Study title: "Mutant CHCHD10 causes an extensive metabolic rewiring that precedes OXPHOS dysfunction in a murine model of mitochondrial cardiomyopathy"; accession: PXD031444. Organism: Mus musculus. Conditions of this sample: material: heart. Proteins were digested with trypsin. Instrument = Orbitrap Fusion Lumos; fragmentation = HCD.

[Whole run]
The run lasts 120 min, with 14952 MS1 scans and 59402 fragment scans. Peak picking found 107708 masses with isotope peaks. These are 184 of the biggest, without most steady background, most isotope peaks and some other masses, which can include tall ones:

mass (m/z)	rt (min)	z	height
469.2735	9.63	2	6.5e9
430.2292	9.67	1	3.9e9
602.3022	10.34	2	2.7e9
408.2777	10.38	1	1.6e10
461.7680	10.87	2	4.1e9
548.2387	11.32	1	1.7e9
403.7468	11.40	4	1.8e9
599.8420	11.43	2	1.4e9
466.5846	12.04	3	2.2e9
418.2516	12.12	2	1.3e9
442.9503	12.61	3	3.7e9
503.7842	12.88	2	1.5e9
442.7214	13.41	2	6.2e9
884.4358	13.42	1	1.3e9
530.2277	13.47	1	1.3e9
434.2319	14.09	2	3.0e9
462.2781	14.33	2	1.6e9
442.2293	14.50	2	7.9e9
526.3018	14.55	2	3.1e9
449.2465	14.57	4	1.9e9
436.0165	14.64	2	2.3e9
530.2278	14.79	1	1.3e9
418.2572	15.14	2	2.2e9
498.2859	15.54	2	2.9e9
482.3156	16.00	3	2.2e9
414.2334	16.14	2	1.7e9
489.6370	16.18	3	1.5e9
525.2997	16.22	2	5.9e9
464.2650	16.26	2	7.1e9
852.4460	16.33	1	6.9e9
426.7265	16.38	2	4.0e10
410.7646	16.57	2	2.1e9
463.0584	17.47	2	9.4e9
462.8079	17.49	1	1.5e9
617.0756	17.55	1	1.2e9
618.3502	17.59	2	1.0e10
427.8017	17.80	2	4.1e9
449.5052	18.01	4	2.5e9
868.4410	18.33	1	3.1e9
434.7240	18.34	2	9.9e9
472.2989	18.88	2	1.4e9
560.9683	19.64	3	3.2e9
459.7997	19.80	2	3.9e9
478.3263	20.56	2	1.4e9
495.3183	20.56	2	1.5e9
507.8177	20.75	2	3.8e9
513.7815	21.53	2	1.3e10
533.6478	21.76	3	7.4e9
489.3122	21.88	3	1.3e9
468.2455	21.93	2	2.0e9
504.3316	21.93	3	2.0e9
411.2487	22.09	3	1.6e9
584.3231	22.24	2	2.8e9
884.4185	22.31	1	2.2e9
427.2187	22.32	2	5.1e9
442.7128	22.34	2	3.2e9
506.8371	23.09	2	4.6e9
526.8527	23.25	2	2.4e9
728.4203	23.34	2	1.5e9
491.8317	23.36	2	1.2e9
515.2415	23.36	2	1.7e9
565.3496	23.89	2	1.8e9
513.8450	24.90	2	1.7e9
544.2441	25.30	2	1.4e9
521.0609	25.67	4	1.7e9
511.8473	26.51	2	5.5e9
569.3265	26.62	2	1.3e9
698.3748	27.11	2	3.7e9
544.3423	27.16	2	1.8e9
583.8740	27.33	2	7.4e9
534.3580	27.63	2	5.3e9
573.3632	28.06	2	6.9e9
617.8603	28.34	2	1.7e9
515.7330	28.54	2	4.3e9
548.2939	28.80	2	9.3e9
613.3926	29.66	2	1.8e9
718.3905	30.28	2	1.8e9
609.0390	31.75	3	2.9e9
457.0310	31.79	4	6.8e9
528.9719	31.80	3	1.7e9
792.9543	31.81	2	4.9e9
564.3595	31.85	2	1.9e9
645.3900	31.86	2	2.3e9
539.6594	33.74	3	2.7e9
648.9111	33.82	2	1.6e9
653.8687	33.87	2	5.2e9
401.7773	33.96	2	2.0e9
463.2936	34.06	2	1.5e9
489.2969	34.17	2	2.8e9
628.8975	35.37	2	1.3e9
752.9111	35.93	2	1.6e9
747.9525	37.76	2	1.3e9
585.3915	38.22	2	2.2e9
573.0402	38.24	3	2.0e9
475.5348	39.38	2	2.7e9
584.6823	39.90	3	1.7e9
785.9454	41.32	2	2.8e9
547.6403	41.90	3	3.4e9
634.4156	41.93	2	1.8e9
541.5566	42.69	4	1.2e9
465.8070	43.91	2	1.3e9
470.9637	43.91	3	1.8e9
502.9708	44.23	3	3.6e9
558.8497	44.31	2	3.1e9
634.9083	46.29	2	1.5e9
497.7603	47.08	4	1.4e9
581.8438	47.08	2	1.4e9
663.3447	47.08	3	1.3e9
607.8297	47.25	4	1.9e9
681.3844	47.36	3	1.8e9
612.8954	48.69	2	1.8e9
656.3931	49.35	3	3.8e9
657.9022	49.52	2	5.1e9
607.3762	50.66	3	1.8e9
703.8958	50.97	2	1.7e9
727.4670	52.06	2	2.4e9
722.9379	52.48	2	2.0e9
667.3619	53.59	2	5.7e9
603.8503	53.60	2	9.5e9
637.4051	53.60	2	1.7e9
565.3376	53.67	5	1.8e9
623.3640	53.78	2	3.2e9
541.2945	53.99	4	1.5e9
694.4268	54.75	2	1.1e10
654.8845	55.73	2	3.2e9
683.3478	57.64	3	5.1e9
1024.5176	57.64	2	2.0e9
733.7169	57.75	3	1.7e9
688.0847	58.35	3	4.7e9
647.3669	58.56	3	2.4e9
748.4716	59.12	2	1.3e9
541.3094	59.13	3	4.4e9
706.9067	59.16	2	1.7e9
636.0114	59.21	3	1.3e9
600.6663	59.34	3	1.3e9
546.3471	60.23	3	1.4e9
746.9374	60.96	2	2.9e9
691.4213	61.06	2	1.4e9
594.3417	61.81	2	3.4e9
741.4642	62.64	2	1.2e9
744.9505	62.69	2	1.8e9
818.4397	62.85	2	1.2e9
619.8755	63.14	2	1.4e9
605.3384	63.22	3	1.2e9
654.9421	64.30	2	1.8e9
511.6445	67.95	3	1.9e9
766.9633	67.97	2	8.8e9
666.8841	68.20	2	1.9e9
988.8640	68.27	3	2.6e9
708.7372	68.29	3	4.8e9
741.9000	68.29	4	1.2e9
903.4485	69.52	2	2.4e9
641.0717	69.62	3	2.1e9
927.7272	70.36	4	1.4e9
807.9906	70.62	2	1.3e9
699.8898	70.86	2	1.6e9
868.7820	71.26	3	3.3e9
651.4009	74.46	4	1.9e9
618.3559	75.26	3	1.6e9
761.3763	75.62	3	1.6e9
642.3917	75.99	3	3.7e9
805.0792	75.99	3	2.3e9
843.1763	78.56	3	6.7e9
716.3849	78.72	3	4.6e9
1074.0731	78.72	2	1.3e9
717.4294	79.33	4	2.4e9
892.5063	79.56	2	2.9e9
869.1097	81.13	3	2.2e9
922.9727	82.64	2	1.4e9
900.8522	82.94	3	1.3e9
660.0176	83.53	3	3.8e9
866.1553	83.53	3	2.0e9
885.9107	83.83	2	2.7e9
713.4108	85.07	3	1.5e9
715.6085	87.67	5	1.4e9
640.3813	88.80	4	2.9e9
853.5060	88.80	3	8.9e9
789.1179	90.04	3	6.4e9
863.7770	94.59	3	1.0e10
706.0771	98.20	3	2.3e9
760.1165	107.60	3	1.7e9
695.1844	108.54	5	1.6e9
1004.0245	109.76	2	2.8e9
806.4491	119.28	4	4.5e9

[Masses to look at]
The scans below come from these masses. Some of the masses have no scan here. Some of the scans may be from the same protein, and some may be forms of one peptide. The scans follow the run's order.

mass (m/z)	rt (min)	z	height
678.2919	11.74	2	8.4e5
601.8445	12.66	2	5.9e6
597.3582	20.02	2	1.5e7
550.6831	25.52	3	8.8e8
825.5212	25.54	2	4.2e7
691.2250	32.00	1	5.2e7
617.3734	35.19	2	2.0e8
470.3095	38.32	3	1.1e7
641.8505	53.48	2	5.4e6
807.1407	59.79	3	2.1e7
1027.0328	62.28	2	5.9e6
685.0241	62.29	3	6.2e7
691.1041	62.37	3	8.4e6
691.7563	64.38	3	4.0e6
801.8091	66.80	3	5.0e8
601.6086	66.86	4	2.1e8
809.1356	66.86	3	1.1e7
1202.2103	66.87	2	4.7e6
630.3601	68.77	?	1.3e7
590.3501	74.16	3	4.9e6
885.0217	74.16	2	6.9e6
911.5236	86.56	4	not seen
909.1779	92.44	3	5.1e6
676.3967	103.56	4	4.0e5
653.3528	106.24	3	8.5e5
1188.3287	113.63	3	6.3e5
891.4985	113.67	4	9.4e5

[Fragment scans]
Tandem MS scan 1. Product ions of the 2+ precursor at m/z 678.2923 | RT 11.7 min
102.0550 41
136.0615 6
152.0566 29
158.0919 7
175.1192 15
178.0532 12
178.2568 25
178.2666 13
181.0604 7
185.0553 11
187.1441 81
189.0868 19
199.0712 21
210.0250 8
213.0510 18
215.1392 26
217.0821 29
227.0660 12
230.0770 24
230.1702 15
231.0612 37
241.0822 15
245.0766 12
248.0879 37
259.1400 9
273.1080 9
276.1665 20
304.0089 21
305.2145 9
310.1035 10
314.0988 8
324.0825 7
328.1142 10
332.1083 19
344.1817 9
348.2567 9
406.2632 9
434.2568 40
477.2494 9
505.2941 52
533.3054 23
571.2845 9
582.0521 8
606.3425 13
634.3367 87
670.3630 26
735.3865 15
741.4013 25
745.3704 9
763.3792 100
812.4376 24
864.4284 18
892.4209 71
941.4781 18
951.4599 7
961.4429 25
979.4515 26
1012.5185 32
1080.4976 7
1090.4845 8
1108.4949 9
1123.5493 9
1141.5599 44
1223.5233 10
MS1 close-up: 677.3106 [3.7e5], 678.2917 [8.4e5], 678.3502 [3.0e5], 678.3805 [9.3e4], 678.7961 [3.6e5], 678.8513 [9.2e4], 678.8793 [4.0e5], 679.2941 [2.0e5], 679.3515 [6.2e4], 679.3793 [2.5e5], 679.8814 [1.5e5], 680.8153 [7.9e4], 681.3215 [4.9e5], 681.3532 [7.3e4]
Fragment annotation:
248.09  y2
434.26  b1
505.29  b2
634.34  b3
763.38  b4
892.42  b5
979.45  b6
1108.49  b7
1223.52  b8
230.08  y2-H2O
231.06  y2-NH3
745.37  b4-H2O
961.44  b6-H2O
1090.48  b7-H2O
406.26  a1
606.34  a3
735.39  a4
864.43  a5
951.46  a6
1080.50  a7
314.10  internal-SED-H2O
332.11  internal-SED
102.06  imm. E
305.21  cleaved tag
Suggested sequence: [TMTpro]-EAEEESEDN
Confidence in the match: 0.99
Source protein: Eukaryotic translation initiation factor 4 gamma 3 (Eif4g3, Q80XI3)

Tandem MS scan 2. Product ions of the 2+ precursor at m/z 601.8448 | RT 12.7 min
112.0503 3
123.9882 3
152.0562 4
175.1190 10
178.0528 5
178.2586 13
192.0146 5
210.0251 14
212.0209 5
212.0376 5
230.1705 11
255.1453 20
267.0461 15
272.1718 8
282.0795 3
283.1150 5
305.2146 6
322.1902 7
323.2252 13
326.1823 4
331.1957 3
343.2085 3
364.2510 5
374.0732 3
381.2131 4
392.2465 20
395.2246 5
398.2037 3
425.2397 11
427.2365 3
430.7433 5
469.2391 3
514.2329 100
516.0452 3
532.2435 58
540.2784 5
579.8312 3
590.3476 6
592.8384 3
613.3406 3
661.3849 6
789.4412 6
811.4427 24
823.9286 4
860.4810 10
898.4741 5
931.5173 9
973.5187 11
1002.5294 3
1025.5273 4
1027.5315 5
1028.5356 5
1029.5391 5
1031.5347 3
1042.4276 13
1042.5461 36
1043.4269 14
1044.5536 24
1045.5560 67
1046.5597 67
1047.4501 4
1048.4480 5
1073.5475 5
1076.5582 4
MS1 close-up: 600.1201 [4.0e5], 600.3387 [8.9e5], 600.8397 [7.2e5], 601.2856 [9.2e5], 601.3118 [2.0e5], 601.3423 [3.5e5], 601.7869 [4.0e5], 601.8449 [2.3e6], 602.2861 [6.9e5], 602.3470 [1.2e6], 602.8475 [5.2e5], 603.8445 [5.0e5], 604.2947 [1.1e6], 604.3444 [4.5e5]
Fragment annotation:
175.12  y1
272.17  y2
343.21  y3
613.34  y6
811.44  y8
392.25  b1
590.35  b3
661.38  b4
789.44  b5
860.48  b6
931.52  b7
255.15  y2-NH3
326.18  y3-NH3
364.25  a1
592.84  precursor-H2O^2
305.21  cleaved tag
Suggested sequence: [TMTpro]-SPTAQAAPR
Confidence in the match: 0.99
Source protein: Isoform 6 of KH domain-containing RNA-binding protein QKI (Qki, Q9QYS9-6)

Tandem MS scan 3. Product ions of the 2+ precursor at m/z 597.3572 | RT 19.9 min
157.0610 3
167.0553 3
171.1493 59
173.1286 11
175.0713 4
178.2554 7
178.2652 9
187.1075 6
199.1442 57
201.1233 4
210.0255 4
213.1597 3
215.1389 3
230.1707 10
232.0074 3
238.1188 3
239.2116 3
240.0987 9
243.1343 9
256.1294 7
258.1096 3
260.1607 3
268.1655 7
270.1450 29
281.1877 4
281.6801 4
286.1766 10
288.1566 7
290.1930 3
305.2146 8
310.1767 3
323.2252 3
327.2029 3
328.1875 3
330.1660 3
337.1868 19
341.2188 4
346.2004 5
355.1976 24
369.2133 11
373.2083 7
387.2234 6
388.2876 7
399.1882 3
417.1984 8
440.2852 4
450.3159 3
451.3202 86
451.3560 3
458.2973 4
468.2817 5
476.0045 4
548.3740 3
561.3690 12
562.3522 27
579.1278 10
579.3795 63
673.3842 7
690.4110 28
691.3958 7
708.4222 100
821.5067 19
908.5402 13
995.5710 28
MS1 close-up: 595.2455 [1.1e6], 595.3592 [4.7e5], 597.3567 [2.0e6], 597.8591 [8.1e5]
Fragment annotation:
451.32  y1
579.38  y2
708.42  y3
821.51  y4
908.54  y5
995.57  y6
199.14  b2
286.18  b3
373.21  b4
561.37  y2-H2O
562.35  y2-NH3
690.41  y3-H2O
691.40  y3-NH3
268.17  b3-H2O
355.20  b4-H2O
468.28  b5-H2O
171.15  a2
157.06  internal-SS-H2O
173.13  internal-SI-CO
175.07  internal-SS
187.11  internal-VS
201.12  internal-SI
215.14  internal-IE-CO
240.10  internal-EQ-H2O
243.13  internal-IE
258.11  internal-EQ
270.15  internal-SSI-H2O
288.16  internal-SSI
330.17  internal-SIE
387.22  internal-VSSI
417.20  internal-SSIE
305.21  cleaved tag
Suggested sequence: VVSSIEQK[TMTpro]
Confidence in the match: 0.99
Source protein: 14-3-3 protein zeta/delta (Ywhaz, P63101)

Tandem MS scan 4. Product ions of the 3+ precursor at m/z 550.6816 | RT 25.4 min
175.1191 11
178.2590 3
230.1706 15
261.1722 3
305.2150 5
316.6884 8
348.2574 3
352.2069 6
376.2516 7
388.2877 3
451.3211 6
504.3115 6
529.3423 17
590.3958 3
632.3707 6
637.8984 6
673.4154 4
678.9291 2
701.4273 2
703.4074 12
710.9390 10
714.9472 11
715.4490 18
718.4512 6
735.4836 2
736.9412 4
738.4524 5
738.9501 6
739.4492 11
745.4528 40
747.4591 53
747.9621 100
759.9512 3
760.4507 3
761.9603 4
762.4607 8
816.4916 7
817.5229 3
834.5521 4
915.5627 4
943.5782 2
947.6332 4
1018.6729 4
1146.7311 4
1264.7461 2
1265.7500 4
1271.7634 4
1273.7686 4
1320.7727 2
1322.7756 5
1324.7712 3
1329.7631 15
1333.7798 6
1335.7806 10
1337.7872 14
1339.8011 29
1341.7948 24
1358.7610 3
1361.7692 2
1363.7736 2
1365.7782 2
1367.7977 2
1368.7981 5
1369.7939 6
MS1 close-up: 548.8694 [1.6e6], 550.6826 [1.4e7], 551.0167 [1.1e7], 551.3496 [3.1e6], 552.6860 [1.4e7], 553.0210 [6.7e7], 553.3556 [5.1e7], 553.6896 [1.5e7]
Fragment annotation:
175.12  y1
735.48  y3
834.55  y4
947.63  y5
1018.67  y6
1146.73  y7
637.90  y8^2
376.25  b1
504.31  b2
632.37  b3
703.41  b4
816.49  b5
915.56  b6
590.40  y2-NH3
718.45  y3-NH3
817.52  y4-NH3
348.26  a1
305.22  cleaved tag
Suggested sequence: [TMTpro]-AQQALVQK[TMTpro]R
Confidence in the match: 0.99
Source protein: ATP synthase peripheral stalk subunit b, mitochondrial (Atp5pb, Q9CQQ7)

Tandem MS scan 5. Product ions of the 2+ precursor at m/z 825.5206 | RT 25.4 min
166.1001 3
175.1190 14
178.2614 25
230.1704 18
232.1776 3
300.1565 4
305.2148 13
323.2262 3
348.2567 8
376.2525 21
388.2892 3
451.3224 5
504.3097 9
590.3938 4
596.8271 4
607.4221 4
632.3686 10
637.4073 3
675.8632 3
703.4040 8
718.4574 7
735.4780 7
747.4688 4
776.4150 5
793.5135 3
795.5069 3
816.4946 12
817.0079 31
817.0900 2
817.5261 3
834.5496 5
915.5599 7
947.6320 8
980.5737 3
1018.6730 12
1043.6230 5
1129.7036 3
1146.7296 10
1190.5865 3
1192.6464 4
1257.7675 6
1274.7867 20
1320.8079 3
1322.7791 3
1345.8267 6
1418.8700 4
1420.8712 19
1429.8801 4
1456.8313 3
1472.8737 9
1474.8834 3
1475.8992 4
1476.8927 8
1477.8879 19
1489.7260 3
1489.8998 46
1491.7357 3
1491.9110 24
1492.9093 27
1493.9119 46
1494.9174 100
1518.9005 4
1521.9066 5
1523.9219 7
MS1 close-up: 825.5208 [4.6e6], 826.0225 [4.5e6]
The same neutral mass as scan 4, at another charge and at about the same time. Shared peaks include scan 4's b5, b6, y1, y3, y4, y5, y6 and y7.
Fragment annotation:
175.12  y1
607.42  y2
735.48  y3
834.55  y4
947.63  y5
1018.67  y6
1146.73  y7
1274.79  y8
376.25  b1
504.31  b2
632.37  b3
703.40  b4
816.49  b5
915.56  b6
1043.62  b7
590.39  y2-NH3
718.46  y3-NH3
817.53  y4-NH3
1129.70  y7-NH3
1257.77  y8-NH3
348.26  a1
817.01  precursor-NH3^2
305.21  cleaved tag
Suggested sequence: [TMTpro]-AQQALVQK[TMTpro]R
Confidence in the match: 0.99
Source protein: ATP synthase peripheral stalk subunit b, mitochondrial (Atp5pb, Q9CQQ7)

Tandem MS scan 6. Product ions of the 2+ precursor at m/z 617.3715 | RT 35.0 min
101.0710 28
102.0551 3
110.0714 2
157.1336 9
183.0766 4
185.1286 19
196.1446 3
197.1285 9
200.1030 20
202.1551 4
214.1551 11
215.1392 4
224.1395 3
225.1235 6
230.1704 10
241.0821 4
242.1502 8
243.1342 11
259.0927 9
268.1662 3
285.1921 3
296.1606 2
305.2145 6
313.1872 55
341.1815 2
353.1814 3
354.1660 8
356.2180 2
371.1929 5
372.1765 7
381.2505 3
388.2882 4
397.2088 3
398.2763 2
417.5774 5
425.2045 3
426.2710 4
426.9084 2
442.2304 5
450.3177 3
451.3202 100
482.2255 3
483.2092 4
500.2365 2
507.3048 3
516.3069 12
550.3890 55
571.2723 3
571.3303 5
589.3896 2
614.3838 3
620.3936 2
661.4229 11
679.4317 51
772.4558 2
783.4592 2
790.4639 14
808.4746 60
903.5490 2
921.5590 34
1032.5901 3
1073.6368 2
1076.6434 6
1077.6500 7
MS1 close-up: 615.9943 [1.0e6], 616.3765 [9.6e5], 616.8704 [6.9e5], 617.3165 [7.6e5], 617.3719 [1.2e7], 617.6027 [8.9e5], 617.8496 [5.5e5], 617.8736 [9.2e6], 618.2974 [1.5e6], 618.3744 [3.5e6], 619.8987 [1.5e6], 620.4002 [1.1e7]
Fragment annotation:
451.32  y1
550.39  y2
679.43  y3
808.47  y4
921.56  y5
185.13  b2
313.19  b3
426.27  b4
661.42  y3-H2O
790.46  y4-H2O
903.55  y5-H2O
1032.59  y6-NH3
516.31  y6-H2O^2
296.16  b3-NH3
157.13  a2
285.19  a3
398.28  a4
200.10  internal-AQ
214.16  internal-QL-CO
215.14  internal-LE-CO
225.12  internal-LE-H2O
241.08  internal-EE-H2O
242.15  internal-QL
243.13  internal-LE
259.09  internal-EE
353.18  internal-QLE-H2O
354.17  internal-LEE-H2O
371.19  internal-QLE
372.18  internal-LEE
442.23  internal-AQLE
500.24  internal-QLEE
101.07  imm. Q
102.06  imm. E
305.21  cleaved tag
Suggested sequence: IAQLEEVK[TMTpro]
Confidence in the match: 0.99
Source protein: ATP synthase peripheral stalk subunit b, mitochondrial (Atp5pb, Q9CQQ7)

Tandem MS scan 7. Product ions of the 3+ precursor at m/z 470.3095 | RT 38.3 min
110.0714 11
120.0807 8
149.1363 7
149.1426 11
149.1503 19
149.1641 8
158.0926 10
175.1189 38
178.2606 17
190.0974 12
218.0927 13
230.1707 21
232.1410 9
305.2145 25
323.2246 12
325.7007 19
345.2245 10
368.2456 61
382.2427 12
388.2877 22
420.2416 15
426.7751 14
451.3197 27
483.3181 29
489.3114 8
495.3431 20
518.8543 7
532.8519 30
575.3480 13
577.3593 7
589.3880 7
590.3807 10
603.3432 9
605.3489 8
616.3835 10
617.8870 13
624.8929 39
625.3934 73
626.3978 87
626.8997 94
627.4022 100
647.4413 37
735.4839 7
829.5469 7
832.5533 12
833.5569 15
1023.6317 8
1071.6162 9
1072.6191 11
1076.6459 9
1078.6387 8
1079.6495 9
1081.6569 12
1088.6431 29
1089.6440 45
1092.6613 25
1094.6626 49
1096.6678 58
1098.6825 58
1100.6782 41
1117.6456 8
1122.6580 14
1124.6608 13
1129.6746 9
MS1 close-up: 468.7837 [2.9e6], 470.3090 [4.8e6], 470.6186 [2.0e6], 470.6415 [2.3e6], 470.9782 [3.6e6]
Fragment annotation:
175.12  y1
232.14  y2
345.22  y3
495.34  y6^2
420.24  b1
426.78  b2^2
483.32  b3^2
532.85  b4^2
589.39  b5^2
158.09  y1-NH3
305.21  cleaved tag
Suggested sequence: [TMTpro]-DK[TMTpro]LVIGR
Confidence in the match: 0.90
Source protein: Small ribosomal subunit protein bS1m (Mrps28, Q9CY16)

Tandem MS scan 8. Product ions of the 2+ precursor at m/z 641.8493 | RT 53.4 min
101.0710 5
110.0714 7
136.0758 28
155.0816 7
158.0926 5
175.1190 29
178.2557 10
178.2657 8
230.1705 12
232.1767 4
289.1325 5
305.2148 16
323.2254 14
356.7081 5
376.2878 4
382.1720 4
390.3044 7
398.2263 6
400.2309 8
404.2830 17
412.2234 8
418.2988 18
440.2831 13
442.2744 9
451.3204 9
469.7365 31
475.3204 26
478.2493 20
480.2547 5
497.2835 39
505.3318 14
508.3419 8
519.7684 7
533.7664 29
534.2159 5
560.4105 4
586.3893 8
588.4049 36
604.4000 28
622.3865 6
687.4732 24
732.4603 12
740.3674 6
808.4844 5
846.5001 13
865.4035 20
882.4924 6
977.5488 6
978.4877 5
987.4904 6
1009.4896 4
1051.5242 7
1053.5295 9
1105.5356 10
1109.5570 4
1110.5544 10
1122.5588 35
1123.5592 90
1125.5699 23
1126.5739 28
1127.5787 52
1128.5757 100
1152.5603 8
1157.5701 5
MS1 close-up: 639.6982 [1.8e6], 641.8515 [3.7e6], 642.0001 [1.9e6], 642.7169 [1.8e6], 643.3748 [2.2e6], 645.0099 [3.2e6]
Fragment annotation:
175.12  y1
865.40  y7
418.30  b1
505.33  b2
604.40  b3
732.46  b4
846.50  b5
977.55  b6
158.09  y1-NH3
289.13  y2-NH3
534.22  y4-NH3
586.39  b3-H2O
390.30  a1
101.07  imm. Q
305.21  cleaved tag
Suggested sequence: [TMTpro]-ISVQNMMR
Confidence in the match: 0.99
Source protein: ATP synthase peripheral stalk subunit b, mitochondrial (Atp5pb, Q9CQQ7)

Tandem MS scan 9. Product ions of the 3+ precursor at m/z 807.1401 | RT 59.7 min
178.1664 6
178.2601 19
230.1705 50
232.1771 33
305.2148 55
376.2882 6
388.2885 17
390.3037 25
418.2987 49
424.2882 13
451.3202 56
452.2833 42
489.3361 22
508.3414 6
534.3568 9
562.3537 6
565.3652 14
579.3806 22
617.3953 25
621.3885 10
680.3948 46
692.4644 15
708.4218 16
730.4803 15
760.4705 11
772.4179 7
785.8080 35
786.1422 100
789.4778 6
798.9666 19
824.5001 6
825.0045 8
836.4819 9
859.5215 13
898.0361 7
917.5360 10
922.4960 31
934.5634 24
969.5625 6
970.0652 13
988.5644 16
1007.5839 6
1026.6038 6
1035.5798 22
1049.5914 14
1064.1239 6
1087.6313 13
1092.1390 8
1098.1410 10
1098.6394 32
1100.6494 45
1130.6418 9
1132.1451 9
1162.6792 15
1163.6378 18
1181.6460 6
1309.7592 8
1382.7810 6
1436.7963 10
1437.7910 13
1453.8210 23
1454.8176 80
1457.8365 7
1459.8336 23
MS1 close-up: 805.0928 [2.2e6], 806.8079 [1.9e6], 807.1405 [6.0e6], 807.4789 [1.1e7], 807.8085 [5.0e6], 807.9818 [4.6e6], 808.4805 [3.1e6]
Fragment annotation:
451.32  y1
772.42  y4
418.30  b1
489.34  b2
617.40  b3
730.48  b4
859.52  b5
988.56  b6
1087.63  b7
760.47  b8^2
824.50  b9^2
534.36  y2-CH4SO
621.39  y3-CH4SO
708.42  y4-CH4SO
836.48  y5-CH4SO
390.30  a1
785.81  precursor-CH4SO^3
789.48  internal-EVK[TMTpro]Q
305.21  cleaved tag
825.00  b9^2 M+1
Suggested sequence: [TMTpro]-IAQLEEVK[TMTpro]QSSM[Oxidation]K[TMTpro]
Confidence in the match: 0.99
Source protein: ATP synthase peripheral stalk subunit b, mitochondrial (Atp5pb, Q9CQQ7)
Another precursor seems to contribute: [TMTpro]-FLDQNLQK[TMTpro], charge 2, m/z 807.48; its peaks: b2 565.37, y2 579.38, b3 680.39, y3 692.46, b5 922.50, y5 934.56, b6 1035.58, y6 1049.59, y7 1162.68, b7 1163.64

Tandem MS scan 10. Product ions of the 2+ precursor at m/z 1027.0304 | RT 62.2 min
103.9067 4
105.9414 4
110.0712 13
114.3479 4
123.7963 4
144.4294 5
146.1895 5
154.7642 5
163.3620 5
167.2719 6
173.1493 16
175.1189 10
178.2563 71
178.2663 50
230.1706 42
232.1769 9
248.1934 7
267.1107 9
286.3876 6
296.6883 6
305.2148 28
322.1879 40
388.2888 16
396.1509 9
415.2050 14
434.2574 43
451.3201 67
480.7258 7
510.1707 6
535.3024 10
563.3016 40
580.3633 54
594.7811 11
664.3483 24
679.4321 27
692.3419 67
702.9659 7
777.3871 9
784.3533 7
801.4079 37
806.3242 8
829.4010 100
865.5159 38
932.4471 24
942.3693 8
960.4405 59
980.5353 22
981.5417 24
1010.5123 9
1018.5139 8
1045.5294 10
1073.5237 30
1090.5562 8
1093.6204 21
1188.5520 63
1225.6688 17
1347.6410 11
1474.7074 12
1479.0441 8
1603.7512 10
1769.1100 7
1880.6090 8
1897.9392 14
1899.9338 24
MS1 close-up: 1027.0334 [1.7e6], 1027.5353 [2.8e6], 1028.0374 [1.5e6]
Fragment annotation:
451.32  y1
580.36  y2
679.43  y3
865.52  y4
980.54  y5
1093.62  y6
434.26  b1
563.30  b2
692.34  b3
829.40  b4
960.44  b5
480.73  b5^2
1073.52  b6
1188.55  b7
594.78  b7^2
801.41  y10-H2O^2
535.30  a2
664.35  a3
932.45  a5
1045.53  a6
1018.51  precursor-NH3^2
267.11  internal-EH
396.15  internal-EEH
110.07  imm. H
305.21  cleaved tag
981.54  y5 M+1
Suggested sequence: [TMTpro]-EEEHMIDWVEK[TMTpro]
Confidence in the match: 0.99
Source protein: ATP synthase peripheral stalk subunit b, mitochondrial (Atp5pb, Q9CQQ7)

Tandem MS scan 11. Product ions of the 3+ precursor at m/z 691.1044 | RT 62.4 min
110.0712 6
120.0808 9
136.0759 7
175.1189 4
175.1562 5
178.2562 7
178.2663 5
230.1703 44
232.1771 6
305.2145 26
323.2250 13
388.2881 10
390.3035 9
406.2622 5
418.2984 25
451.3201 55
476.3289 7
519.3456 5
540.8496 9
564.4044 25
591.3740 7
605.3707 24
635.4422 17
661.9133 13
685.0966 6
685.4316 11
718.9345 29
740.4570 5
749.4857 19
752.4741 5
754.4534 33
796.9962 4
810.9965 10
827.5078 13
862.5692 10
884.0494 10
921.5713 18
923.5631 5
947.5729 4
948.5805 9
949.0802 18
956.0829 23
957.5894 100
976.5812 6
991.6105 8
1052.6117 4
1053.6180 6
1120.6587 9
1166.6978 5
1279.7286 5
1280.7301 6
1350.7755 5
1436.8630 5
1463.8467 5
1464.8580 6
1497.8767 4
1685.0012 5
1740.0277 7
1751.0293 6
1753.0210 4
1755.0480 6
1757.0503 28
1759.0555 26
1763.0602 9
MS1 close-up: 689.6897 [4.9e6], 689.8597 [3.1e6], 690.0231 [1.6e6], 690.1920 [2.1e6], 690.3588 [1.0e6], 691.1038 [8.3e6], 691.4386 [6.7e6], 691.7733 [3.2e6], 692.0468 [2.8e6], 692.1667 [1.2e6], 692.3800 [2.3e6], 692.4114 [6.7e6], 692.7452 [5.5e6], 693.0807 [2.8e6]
Fragment annotation:
451.32  y1
564.40  y2
635.44  y3
749.49  y4
862.57  y5
991.61  y6
1120.66  y7
827.51  y9^2
418.30  b1
519.35  b2
476.33  b3^2
540.85  b4^2
605.37  b5^2
661.91  b6^2
1436.86  b7
718.93  b7^2
754.45  b8^2
811.00  b9^2
390.30  a1
685.10  precursor-H2O^3
685.43  precursor-NH3^3
305.21  cleaved tag
Suggested sequence: [TMTpro]-ITK[TMTpro]EELNALK[TMTpro]
Confidence in the match: 0.99
Source protein: Isoform 2 of Leucine-rich repeat flightless-interacting protein 1 (Lrrfip1, Q3UZ39-2) (or a close relative)

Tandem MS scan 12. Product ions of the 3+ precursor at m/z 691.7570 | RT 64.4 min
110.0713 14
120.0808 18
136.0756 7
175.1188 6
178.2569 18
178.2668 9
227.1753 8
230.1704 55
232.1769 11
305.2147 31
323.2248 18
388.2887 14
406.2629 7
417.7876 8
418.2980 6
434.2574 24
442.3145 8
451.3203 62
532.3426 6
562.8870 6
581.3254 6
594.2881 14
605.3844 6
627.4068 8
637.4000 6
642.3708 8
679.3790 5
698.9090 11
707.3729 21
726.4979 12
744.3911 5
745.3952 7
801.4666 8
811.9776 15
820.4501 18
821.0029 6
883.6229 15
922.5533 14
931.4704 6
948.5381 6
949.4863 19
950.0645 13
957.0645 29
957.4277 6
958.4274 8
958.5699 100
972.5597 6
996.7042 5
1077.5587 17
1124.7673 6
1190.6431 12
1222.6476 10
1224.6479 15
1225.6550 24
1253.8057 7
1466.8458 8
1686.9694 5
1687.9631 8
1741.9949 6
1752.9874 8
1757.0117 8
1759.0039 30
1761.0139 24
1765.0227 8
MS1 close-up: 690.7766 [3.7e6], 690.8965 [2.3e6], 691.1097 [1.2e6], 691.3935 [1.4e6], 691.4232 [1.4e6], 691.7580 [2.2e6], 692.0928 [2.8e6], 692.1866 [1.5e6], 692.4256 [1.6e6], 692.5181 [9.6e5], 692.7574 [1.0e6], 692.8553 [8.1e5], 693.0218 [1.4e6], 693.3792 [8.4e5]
Fragment annotation:
451.32  y1
883.62  y2
442.31  y2^2
996.70  y3
1124.77  y4
562.89  y4^2
1253.81  y5
627.41  y5^2
434.26  b1
594.29  b2
707.37  b3
820.45  b4
1077.56  b6
1190.64  b7
811.98  b8^2
406.26  a1
679.38  a3
305.21  cleaved tag
Suggested sequence: [TMTpro]-EC[Carbamidomethyl]LLEQIK[TMTpro]K[TMTpro]
Confidence in the match: 0.99
Source protein: Isoform 2 of Leucine-rich repeat flightless-interacting protein 1 (Lrrfip1, Q3UZ39-2) (or a close relative)

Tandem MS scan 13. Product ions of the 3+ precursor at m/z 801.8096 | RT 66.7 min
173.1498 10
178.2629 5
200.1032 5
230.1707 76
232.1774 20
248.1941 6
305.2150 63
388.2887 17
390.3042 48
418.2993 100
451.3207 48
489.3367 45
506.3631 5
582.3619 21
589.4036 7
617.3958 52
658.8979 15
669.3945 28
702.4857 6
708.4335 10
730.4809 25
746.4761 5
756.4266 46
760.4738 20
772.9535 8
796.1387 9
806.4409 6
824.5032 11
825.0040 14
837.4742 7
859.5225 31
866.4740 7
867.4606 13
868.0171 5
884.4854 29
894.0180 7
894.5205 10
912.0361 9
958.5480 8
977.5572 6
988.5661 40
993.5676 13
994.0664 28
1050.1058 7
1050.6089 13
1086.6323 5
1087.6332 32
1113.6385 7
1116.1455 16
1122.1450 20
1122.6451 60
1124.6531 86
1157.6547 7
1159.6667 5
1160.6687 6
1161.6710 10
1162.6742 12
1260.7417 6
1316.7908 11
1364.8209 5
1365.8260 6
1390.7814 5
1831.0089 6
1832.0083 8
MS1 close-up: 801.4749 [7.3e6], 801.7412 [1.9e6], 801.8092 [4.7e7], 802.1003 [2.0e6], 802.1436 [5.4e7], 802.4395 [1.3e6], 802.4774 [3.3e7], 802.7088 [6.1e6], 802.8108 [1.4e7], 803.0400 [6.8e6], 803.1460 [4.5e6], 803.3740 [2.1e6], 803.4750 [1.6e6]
Against scan 9, the neutral mass is about 15.99 Da lighter. Recurring here: that scan's b3, b4, b5, b6, b7, b8^2, b9^2 and y1. Shifted by that mass: that scan's y4 to 756.43.
Fragment annotation:
451.32  y1
582.36  y2
669.39  y3
756.43  y4
884.49  y5
1316.79  y6
658.90  y6^2
708.43  y7^2
772.95  y8^2
837.47  y9^2
894.02  y10^2
993.57  y12^2
418.30  b1
489.34  b2
617.40  b3
730.48  b4
859.52  b5
988.57  b6
1087.63  b7
760.47  b8^2
824.50  b9^2
868.02  b10^2
866.47  y5-H2O
867.46  y5-NH3
390.30  a1
589.40  a3
702.49  a4
796.14  precursor-NH3^3
200.10  internal-AQ
305.22  cleaved tag
825.00  b9^2 M+1
894.52  y10^2 M+1
994.07  y12^2 M+1
Suggested sequence: [TMTpro]-IAQLEEVK[TMTpro]QSSMK[TMTpro]
Confidence in the match: 0.99
Source protein: ATP synthase peripheral stalk subunit b, mitochondrial (Atp5pb, Q9CQQ7)

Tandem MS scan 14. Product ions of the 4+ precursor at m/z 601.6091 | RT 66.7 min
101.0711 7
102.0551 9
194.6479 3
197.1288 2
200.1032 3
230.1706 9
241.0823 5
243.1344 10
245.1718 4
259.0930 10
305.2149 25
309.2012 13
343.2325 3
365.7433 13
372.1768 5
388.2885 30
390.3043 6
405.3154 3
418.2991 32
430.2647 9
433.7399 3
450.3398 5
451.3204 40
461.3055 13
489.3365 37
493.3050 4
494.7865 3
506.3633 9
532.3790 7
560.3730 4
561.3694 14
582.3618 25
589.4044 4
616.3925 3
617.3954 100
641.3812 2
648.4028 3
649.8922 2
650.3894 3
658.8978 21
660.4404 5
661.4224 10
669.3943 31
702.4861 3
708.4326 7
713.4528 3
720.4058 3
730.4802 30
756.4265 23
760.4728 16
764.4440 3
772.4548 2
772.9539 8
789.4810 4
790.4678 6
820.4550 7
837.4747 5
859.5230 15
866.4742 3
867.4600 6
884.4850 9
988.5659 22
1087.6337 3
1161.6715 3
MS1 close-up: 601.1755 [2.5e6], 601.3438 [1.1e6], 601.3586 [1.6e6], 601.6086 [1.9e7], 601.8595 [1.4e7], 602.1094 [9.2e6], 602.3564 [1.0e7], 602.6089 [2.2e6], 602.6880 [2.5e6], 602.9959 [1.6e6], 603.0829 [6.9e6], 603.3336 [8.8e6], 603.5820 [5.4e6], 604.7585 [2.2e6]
The same neutral mass as scan 13, at another charge and at about the same time. Shared peaks include scan 13's y2, y3, y4, y5, y6^2, y7^2, y8^2 and y9^2.
Fragment annotation:
451.32  y1
582.36  y2
669.39  y3
756.43  y4
884.49  y5
658.90  y6^2
708.43  y7^2
772.95  y8^2
837.47  y9^2
418.30  b1
489.34  b2
617.40  b3
730.48  b4
859.52  b5
988.57  b6
1087.63  b7
760.47  b8^2
866.47  y5-H2O
867.46  y5-NH3
433.74  y5-H2O^2
649.89  y6-H2O^2
650.39  y6-NH3^2
764.44  y8-NH3^2
713.45  b4-NH3
390.30  a1
589.40  a3
702.49  a4
200.10  internal-AQ
241.08  internal-EE-H2O
243.13  internal-LE
259.09  internal-EE
372.18  internal-LEE
532.38  internal-VK[TMTpro]
561.37  internal-K[TMTpro]Q
648.40  internal-K[TMTpro]QS
660.44  internal-VK[TMTpro]Q
661.42  internal-EVK[TMTpro]
789.48  internal-EVK[TMTpro]Q
790.47  internal-EEVK[TMTpro]
101.07  imm. Q
102.06  imm. E
305.21  cleaved tag
Suggested sequence: [TMTpro]-IAQLEEVK[TMTpro]QSSMK[TMTpro]
Confidence in the match: 0.99
Source protein: ATP synthase peripheral stalk subunit b, mitochondrial (Atp5pb, Q9CQQ7)

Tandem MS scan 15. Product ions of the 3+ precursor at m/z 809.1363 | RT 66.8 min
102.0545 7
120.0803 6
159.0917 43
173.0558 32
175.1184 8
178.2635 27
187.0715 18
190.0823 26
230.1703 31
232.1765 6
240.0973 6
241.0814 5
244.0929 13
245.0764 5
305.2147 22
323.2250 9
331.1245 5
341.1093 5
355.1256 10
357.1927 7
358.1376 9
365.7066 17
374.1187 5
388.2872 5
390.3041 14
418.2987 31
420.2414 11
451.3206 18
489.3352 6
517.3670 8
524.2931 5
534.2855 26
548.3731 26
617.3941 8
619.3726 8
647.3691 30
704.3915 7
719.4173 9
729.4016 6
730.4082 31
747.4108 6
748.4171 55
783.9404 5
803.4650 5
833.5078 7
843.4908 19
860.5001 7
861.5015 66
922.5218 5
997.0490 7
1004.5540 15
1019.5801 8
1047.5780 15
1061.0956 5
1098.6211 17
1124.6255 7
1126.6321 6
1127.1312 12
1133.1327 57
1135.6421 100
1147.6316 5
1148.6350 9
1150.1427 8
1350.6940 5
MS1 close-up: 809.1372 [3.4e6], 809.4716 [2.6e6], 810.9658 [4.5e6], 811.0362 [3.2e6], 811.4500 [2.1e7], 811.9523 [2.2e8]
Fragment annotation:
451.32  y1
783.94  y8^2
1004.55  y12^2
418.30  b1
489.34  b2
617.39  b3
922.52  b11^2
390.30  a1
803.47  precursor-NH3^3
102.05  imm. E
305.21  cleaved tag
Suggested sequence: [TMTpro]-IAQLEEVK[TMTpro]QSSMK[TMTpro] and a sodium ion in place of a proton (+21.982 Da), position not fixed by the fragments
Confidence in the match: 0.40
Source protein: ATP synthase peripheral stalk subunit b, mitochondrial (Atp5pb, Q9CQQ7), if the peptide is right

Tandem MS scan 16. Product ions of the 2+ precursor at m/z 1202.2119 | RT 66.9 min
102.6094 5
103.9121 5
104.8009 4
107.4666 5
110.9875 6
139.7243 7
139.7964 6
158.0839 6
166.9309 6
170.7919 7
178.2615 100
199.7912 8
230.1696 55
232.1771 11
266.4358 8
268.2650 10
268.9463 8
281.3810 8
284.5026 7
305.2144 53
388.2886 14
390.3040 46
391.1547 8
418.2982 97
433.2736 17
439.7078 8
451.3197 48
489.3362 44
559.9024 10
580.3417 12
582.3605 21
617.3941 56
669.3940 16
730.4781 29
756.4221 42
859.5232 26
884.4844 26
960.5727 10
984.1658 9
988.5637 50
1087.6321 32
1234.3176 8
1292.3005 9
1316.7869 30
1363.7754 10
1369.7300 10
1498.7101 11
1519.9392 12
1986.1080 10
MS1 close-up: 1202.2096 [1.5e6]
The same neutral mass as scan 14, at another charge and at about the same time. Shared peaks include that scan's b5, b6, b7, y1, y2, y3, y4 and y5.
Fragment annotation:
451.32  y1
582.36  y2
669.39  y3
756.42  y4
884.48  y5
1316.79  y6
1986.11  y12
418.30  b1
489.34  b2
617.39  b3
730.48  b4
859.52  b5
988.56  b6
1087.63  b7
1519.94  b8
390.30  a1
960.57  a6
305.21  cleaved tag
Suggested sequence: [TMTpro]-IAQLEEVK[TMTpro]QSSMK[TMTpro]
Confidence in the match: 0.99
Source protein: ATP synthase peripheral stalk subunit b, mitochondrial (Atp5pb, Q9CQQ7)

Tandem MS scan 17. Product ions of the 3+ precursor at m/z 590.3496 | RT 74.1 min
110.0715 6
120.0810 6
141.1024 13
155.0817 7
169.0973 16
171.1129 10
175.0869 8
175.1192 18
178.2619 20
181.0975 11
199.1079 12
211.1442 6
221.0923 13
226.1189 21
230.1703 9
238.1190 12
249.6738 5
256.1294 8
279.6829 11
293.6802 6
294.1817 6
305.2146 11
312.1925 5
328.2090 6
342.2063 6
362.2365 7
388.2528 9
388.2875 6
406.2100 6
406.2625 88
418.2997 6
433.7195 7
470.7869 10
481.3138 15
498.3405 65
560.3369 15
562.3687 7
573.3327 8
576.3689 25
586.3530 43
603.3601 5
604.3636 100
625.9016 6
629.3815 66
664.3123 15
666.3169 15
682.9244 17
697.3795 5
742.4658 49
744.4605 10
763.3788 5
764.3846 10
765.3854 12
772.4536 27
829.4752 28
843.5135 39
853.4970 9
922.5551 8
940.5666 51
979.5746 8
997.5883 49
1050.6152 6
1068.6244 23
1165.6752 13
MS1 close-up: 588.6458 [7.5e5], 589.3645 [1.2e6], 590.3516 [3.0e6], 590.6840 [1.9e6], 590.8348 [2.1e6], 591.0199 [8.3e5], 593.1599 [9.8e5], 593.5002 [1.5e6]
Fragment annotation:
175.12  y1
498.34  y4
249.67  y4^2
629.38  y5
742.47  y6
843.51  y7
940.57  y8
470.79  y8^2
997.59  y9
1068.62  y10
1165.68  y11
406.26  b1
604.36  b3
772.45  b5
829.48  b6
481.31  y4-NH3
922.56  y8-H2O
979.57  y9-H2O
1050.62  y10-H2O
586.35  b3-H2O
576.37  a3
744.46  a5
141.10  internal-PA-CO
155.08  internal-GP
169.10  internal-PA
171.11  internal-PT-CO
181.10  internal-PT-H2O
199.11  internal-PT
211.14  internal-PL
226.12  internal-PAG
238.12  internal-GPT-H2O
256.13  internal-GPT
294.18  internal-PTI-H2O
312.19  internal-PTI
305.21  cleaved tag
Suggested sequence: [TMTpro]-TPTPAGPTIMPLIR
Confidence in the match: 0.99
Source protein: Isoform 6 of KH domain-containing RNA-binding protein QKI (Qki, Q9QYS9-6) (or a close relative)

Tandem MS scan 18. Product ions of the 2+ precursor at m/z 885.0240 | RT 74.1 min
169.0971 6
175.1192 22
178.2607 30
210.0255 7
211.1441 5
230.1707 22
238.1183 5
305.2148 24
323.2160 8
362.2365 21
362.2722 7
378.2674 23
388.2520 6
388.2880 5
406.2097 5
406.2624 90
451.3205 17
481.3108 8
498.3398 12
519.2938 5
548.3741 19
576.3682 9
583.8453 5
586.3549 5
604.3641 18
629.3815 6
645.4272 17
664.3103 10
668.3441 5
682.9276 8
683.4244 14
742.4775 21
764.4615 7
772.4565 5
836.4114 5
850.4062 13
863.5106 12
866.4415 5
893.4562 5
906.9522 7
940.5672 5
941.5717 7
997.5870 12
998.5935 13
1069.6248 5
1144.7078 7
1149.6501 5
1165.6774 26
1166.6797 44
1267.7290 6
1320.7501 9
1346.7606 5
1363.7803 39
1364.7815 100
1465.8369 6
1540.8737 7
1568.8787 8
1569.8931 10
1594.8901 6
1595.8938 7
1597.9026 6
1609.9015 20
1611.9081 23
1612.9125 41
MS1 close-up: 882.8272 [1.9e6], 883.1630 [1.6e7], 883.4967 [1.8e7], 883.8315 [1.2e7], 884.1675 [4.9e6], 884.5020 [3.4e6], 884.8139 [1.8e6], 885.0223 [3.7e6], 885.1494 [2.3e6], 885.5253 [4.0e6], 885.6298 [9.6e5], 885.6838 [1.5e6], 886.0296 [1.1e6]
Same neutral mass as scan 17, in a different charge state and at about the same time. The peaks in common include that scan's b3, b5, y1, y4, y5, y8, y9 and y11.
Fragment annotation:
175.12  y1
498.34  y4
629.38  y5
940.57  y8
997.59  y9
1165.68  y11
1363.78  y13
406.26  b1
604.36  b3
772.46  b5
481.31  y4-NH3
1346.76  y13-NH3
586.35  b3-H2O
378.27  a1
576.37  a3
305.21  cleaved tag
998.59  y9 M+1
Suggested sequence: [TMTpro]-TPTPAGPTIMPLIR
Confidence in the match: 0.99
Source protein: Isoform 6 of KH domain-containing RNA-binding protein QKI (Qki, Q9QYS9-6) (or a close relative)

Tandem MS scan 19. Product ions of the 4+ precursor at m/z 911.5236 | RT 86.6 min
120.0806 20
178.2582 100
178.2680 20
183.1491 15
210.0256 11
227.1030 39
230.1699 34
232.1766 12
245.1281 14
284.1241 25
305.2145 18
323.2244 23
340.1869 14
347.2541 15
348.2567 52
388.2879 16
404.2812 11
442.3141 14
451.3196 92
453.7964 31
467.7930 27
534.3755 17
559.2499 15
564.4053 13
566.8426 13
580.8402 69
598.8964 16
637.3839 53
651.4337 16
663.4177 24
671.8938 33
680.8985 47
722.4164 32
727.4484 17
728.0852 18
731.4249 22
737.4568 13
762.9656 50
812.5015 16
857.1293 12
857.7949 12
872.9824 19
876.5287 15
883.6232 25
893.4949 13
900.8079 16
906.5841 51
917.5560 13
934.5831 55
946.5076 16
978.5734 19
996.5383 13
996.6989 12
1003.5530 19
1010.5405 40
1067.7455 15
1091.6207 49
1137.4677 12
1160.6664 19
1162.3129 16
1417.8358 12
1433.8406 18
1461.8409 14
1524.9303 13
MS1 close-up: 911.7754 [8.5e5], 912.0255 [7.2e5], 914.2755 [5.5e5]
Fragment annotation:
451.32  y1
883.62  y2
442.31  y2^2
996.70  y3
1067.75  y4
534.38  y4^2
598.90  y5^2
663.42  y6^2
727.45  y7^2
1524.93  y8
762.97  y8^2
812.50  y9^2
876.53  y10^2
978.57  y12^2
1091.62  y14^2
728.09  y14^3
934.58  b6
467.79  b6^2
1160.67  b8
580.84  b8^2
637.38  b9^2
680.90  b10^2
1461.84  b11
731.42  b11^2
872.98  b14^2
946.51  b15^2
1010.54  b16^2
917.56  b6-NH3
671.89  b10-H2O^2
722.42  b11-H2O^2
906.58  a6
1433.84  a11
227.10  internal-PE
284.12  internal-PEG
340.19  internal-PEL
559.25  internal-PEGFQ
120.08  imm. F
305.21  cleaved tag
Suggested sequence: [TMTpro]-RGLFGVPELSTPEGFQVAQEEALK[TMTpro]K[TMTpro]
Confidence in the match: 0.99
Source protein: Mitochondrial intermediate peptidase (Mipep, A6H611)

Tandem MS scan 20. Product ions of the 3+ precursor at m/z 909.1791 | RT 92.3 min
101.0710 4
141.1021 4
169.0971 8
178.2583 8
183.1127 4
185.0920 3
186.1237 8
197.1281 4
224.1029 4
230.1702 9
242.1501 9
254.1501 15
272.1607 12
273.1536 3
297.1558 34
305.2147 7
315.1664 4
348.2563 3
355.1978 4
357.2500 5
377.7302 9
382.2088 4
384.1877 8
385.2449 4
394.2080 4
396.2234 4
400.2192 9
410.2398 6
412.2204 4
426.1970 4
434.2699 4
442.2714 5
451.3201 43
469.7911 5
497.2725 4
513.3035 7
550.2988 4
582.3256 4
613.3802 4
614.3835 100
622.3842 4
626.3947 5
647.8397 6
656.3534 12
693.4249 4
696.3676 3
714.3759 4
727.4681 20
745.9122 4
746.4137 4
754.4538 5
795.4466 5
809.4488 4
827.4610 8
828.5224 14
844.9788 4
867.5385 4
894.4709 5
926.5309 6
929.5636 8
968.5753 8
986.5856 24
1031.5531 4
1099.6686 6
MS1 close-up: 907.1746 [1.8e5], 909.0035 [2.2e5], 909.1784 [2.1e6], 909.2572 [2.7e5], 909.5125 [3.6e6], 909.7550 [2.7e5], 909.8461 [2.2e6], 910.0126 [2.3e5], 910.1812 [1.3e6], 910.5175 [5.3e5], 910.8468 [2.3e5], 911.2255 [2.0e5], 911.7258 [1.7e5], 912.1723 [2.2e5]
Fragment annotation:
451.32  y1
614.38  y2
727.47  y3
828.52  y4
929.56  y5
986.59  y6
1099.67  y7
272.16  b3
385.24  b4
513.30  b5
827.46  b9
926.53  b10
968.58  y6-H2O
183.11  b2-H2O
254.15  b3-H2O
582.33  b6-H2O
809.45  b9-H2O
357.25  a4
141.10  internal-PA-CO
169.10  internal-PA
185.09  internal-SP
242.15  internal-LQ
297.16  internal-PAQ
315.17  internal-SAGV
384.19  internal-SPAQ
400.22  internal-SALQ
410.24  internal-PAQL
101.07  imm. Q
305.21  cleaved tag
Suggested sequence: ISALQSAGVVVSMSPAQLGTTIYK[TMTpro]
Confidence in the match: 0.99
Source protein: Succinate--CoA ligase [ADP/GDP-forming] subunit alpha, mitochondrial (Suclg1, Q9WUM5)

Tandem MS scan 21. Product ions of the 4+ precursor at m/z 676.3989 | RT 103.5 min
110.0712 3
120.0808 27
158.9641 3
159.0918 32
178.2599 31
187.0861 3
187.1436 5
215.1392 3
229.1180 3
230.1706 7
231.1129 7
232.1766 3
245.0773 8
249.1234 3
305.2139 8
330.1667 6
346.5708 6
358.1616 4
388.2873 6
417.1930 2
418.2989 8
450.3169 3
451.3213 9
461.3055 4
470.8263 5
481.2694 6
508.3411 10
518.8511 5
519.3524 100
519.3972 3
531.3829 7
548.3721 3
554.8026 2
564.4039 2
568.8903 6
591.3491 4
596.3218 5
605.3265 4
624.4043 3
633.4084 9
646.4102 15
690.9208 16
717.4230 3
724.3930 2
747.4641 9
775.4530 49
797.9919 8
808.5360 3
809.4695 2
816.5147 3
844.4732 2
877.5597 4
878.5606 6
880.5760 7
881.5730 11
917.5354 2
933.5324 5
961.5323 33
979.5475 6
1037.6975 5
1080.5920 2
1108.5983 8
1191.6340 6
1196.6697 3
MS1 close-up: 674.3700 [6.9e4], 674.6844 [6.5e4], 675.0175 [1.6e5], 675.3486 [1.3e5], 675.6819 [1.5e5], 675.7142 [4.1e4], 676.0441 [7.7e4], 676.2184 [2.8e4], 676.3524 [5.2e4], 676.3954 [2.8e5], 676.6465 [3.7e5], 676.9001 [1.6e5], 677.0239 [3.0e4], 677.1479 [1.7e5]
Fragment annotation:
451.32  y1
508.34  y2
470.83  y3^2
1037.70  y4
519.35  y4^2
346.57  y4^3
568.89  y5^2
633.41  y6^2
690.92  y7^2
747.46  y8^2
797.99  y9^2
418.30  b1
531.38  b2
646.41  b3
775.45  b4
961.53  b5
1108.60  b6
624.40  y6-H2O^2
1191.63  b7-H2O
933.53  a5
187.14  internal-TL-CO
215.14  internal-TL
229.12  internal-LD
231.11  internal-FT-H2O
245.08  internal-DE
249.12  internal-FT
330.17  internal-TLD
358.16  internal-LDE
120.08  imm. F
159.09  imm. W
305.21  cleaved tag
Suggested sequence: [TMTpro]-LLDEWFTLDEVPK[TMTpro]GK[TMTpro]
Confidence in the match: 0.99
Source protein: Extended synaptotagmin-2 (Esyt2, Q3TZZ7)

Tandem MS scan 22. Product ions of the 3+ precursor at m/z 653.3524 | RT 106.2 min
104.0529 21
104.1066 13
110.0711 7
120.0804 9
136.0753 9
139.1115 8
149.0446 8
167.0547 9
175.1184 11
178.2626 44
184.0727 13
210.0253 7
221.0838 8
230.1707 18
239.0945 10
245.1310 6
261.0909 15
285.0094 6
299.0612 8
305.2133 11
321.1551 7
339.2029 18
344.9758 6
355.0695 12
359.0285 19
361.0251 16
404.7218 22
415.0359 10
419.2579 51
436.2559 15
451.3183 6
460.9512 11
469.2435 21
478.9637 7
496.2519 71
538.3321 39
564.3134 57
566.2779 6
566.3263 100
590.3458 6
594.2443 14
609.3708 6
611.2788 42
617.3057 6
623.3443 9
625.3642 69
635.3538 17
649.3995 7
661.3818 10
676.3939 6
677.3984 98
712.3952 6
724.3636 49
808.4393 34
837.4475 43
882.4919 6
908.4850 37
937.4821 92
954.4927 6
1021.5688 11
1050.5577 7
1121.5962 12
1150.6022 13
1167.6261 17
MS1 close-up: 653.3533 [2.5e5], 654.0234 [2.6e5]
Fragment annotation:
175.12  y1
496.25  y4
611.28  y5
724.36  y6
837.45  y7
908.49  y8
1021.57  y9
1150.60  y10
436.26  b1
564.31  b2
677.40  b3
808.44  b4
937.48  b5
1050.56  b6
1121.60  b7
321.16  y2-NH3
649.40  a3
245.13  internal-LM
261.09  internal-ME
104.05  imm. M
136.08  imm. Y
305.21  cleaved tag
Suggested sequence: [TMTpro]-MQLMELAILN[Deamidated]GTYR
Confidence in the match: 0.99
Source protein: Isoform 6 of KH domain-containing RNA-binding protein QKI (Qki, Q9QYS9-6) (or a close relative)

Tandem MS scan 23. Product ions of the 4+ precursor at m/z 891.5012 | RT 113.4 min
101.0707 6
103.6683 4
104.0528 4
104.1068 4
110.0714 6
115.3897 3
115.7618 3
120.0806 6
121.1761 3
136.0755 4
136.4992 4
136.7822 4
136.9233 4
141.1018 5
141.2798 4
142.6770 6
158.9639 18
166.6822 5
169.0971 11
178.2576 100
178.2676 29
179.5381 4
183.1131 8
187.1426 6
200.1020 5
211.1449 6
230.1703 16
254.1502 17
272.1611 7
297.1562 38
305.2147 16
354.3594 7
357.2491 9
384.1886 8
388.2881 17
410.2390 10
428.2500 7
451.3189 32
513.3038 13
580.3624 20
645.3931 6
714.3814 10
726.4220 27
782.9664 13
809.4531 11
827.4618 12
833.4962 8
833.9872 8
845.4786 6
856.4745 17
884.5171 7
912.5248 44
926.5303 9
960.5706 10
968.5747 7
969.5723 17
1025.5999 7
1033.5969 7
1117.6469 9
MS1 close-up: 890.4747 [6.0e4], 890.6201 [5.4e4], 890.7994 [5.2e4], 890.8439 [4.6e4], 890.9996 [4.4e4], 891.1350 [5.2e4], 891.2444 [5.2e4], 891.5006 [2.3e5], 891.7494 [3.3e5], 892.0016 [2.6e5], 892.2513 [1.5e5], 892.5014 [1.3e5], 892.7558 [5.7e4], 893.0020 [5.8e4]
Against scan 20, this peptide measures about 837.46 Da heavier. The peaks in common include that scan's b3, b5, b9, b10 and y1.
Fragment annotation:
451.32  y1
580.36  y2
856.47  y4
726.42  y6^2
782.97  y7^2
833.50  y8^2
912.52  y10^2
272.16  b3
513.30  b5
827.46  b9
926.53  b10
1025.60  b11
183.11  b2-H2O
254.15  b3-H2O
809.45  b9-H2O
297.16  internal-PAQ
384.19  internal-SPAQ
410.24  internal-PAQL
101.07  imm. Q
104.05  imm. M
120.08  imm. F
136.08  imm. Y
305.21  cleaved tag
Suggested sequence: ISALQSAGVVVSMSPAQLGTTIYK[TMTpro]EFEK[TMTpro]
Confidence in the match: 0.90
Source protein: Succinate--CoA ligase [ADP/GDP-forming] subunit alpha, mitochondrial (Suclg1, Q9WUM5)

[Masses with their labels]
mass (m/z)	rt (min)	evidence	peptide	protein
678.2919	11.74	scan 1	[TMTpro]-EAEEESEDN	Eif4g3
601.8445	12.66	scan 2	[TMTpro]-SPTAQAAPR	Qki
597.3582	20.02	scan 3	VVSSIEQK[TMTpro]	Ywhaz
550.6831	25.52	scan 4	[TMTpro]-AQQALVQK[TMTpro]R	Atp5pb
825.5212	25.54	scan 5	[TMTpro]-AQQALVQK[TMTpro]R	Atp5pb
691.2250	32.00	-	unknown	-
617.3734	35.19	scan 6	IAQLEEVK[TMTpro]	Atp5pb
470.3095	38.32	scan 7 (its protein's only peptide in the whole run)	[TMTpro]-DK[TMTpro]LVIGR	Mrps28 (rests on one peptide)
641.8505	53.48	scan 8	[TMTpro]-ISVQNMMR	Atp5pb
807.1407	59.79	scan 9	[TMTpro]-IAQLEEVK[TMTpro]QSSM[Oxidation]K[TMTpro]	Atp5pb
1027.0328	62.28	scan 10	[TMTpro]-EEEHMIDWVEK[TMTpro]	Atp5pb
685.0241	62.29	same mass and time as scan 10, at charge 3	[TMTpro]-EEEHMIDWVEK[TMTpro]	Atp5pb
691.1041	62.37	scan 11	[TMTpro]-ITK[TMTpro]EELNALK[TMTpro]	Lrrfip1 (or a close relative)
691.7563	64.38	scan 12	[TMTpro]-EC[Carbamidomethyl]LLEQIK[TMTpro]K[TMTpro]	Lrrfip1 (or a close relative)
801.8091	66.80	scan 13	[TMTpro]-IAQLEEVK[TMTpro]QSSMK[TMTpro]	Atp5pb
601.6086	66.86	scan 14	[TMTpro]-IAQLEEVK[TMTpro]QSSMK[TMTpro]	Atp5pb
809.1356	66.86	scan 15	[TMTpro]-IAQLEEVK[TMTpro]QSSMK[TMTpro] with a sodium ion in place of a proton (+21.982 Da); the site is not settled (only a guess)	Atp5pb, if the peptide is right
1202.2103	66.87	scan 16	[TMTpro]-IAQLEEVK[TMTpro]QSSMK[TMTpro]	Atp5pb
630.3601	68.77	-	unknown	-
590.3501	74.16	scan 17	[TMTpro]-TPTPAGPTIMPLIR	Qki (or a close relative)
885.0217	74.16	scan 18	[TMTpro]-TPTPAGPTIMPLIR	Qki (or a close relative)
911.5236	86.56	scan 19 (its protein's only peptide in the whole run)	[TMTpro]-RGLFGVPELSTPEGFQVAQEEALK[TMTpro]K[TMTpro]	Mipep (rests on one peptide)
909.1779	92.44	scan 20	ISALQSAGVVVSMSPAQLGTTIYK[TMTpro]	Suclg1
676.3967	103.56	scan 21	[TMTpro]-LLDEWFTLDEVPK[TMTpro]GK[TMTpro]	Esyt2
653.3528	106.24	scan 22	[TMTpro]-MQLMELAILN[Deamidated]GTYR	Qki (or a close relative)
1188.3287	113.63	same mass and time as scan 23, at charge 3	ISALQSAGVVVSMSPAQLGTTIYK[TMTpro]EFEK[TMTpro]	Suclg1
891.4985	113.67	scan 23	ISALQSAGVVVSMSPAQLGTTIYK[TMTpro]EFEK[TMTpro]	Suclg1

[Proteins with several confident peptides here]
- Scans 2, 17, 18 and 22: 3 peptides of Isoform 6 of KH domain-containing RNA-binding protein QKI (Qki, Q9QYS9-6). These scans cover residues 192-205, 211-219 and 235-248 of its 330 residues. 2 of the peptides could also come from a close relative.
- Scans 4, 5, 6, 8, 9, 10, 13, 14 and 16: 5 peptides of ATP synthase peripheral stalk subunit b, mitochondrial (Atp5pb, Q9CQQ7). These scans cover residues 132-144, 155-163, 201-208 and 211-221 of its 256 residues. Scan 15 may belong here too.
- Scans 11 and 12: 2 peptides of Isoform 2 of Leucine-rich repeat flightless-interacting protein 1 (Lrrfip1, Q3UZ39-2). These scans cover residues 458-467 and 486-494 of its 628 residues. Each could also come from a close relative.
- Scans 20 and 23: 2 peptides of Succinate--CoA ligase [ADP/GDP-forming] subunit alpha, mitochondrial (Suclg1, Q9WUM5). These scans cover residues 315-342 of its 346 residues.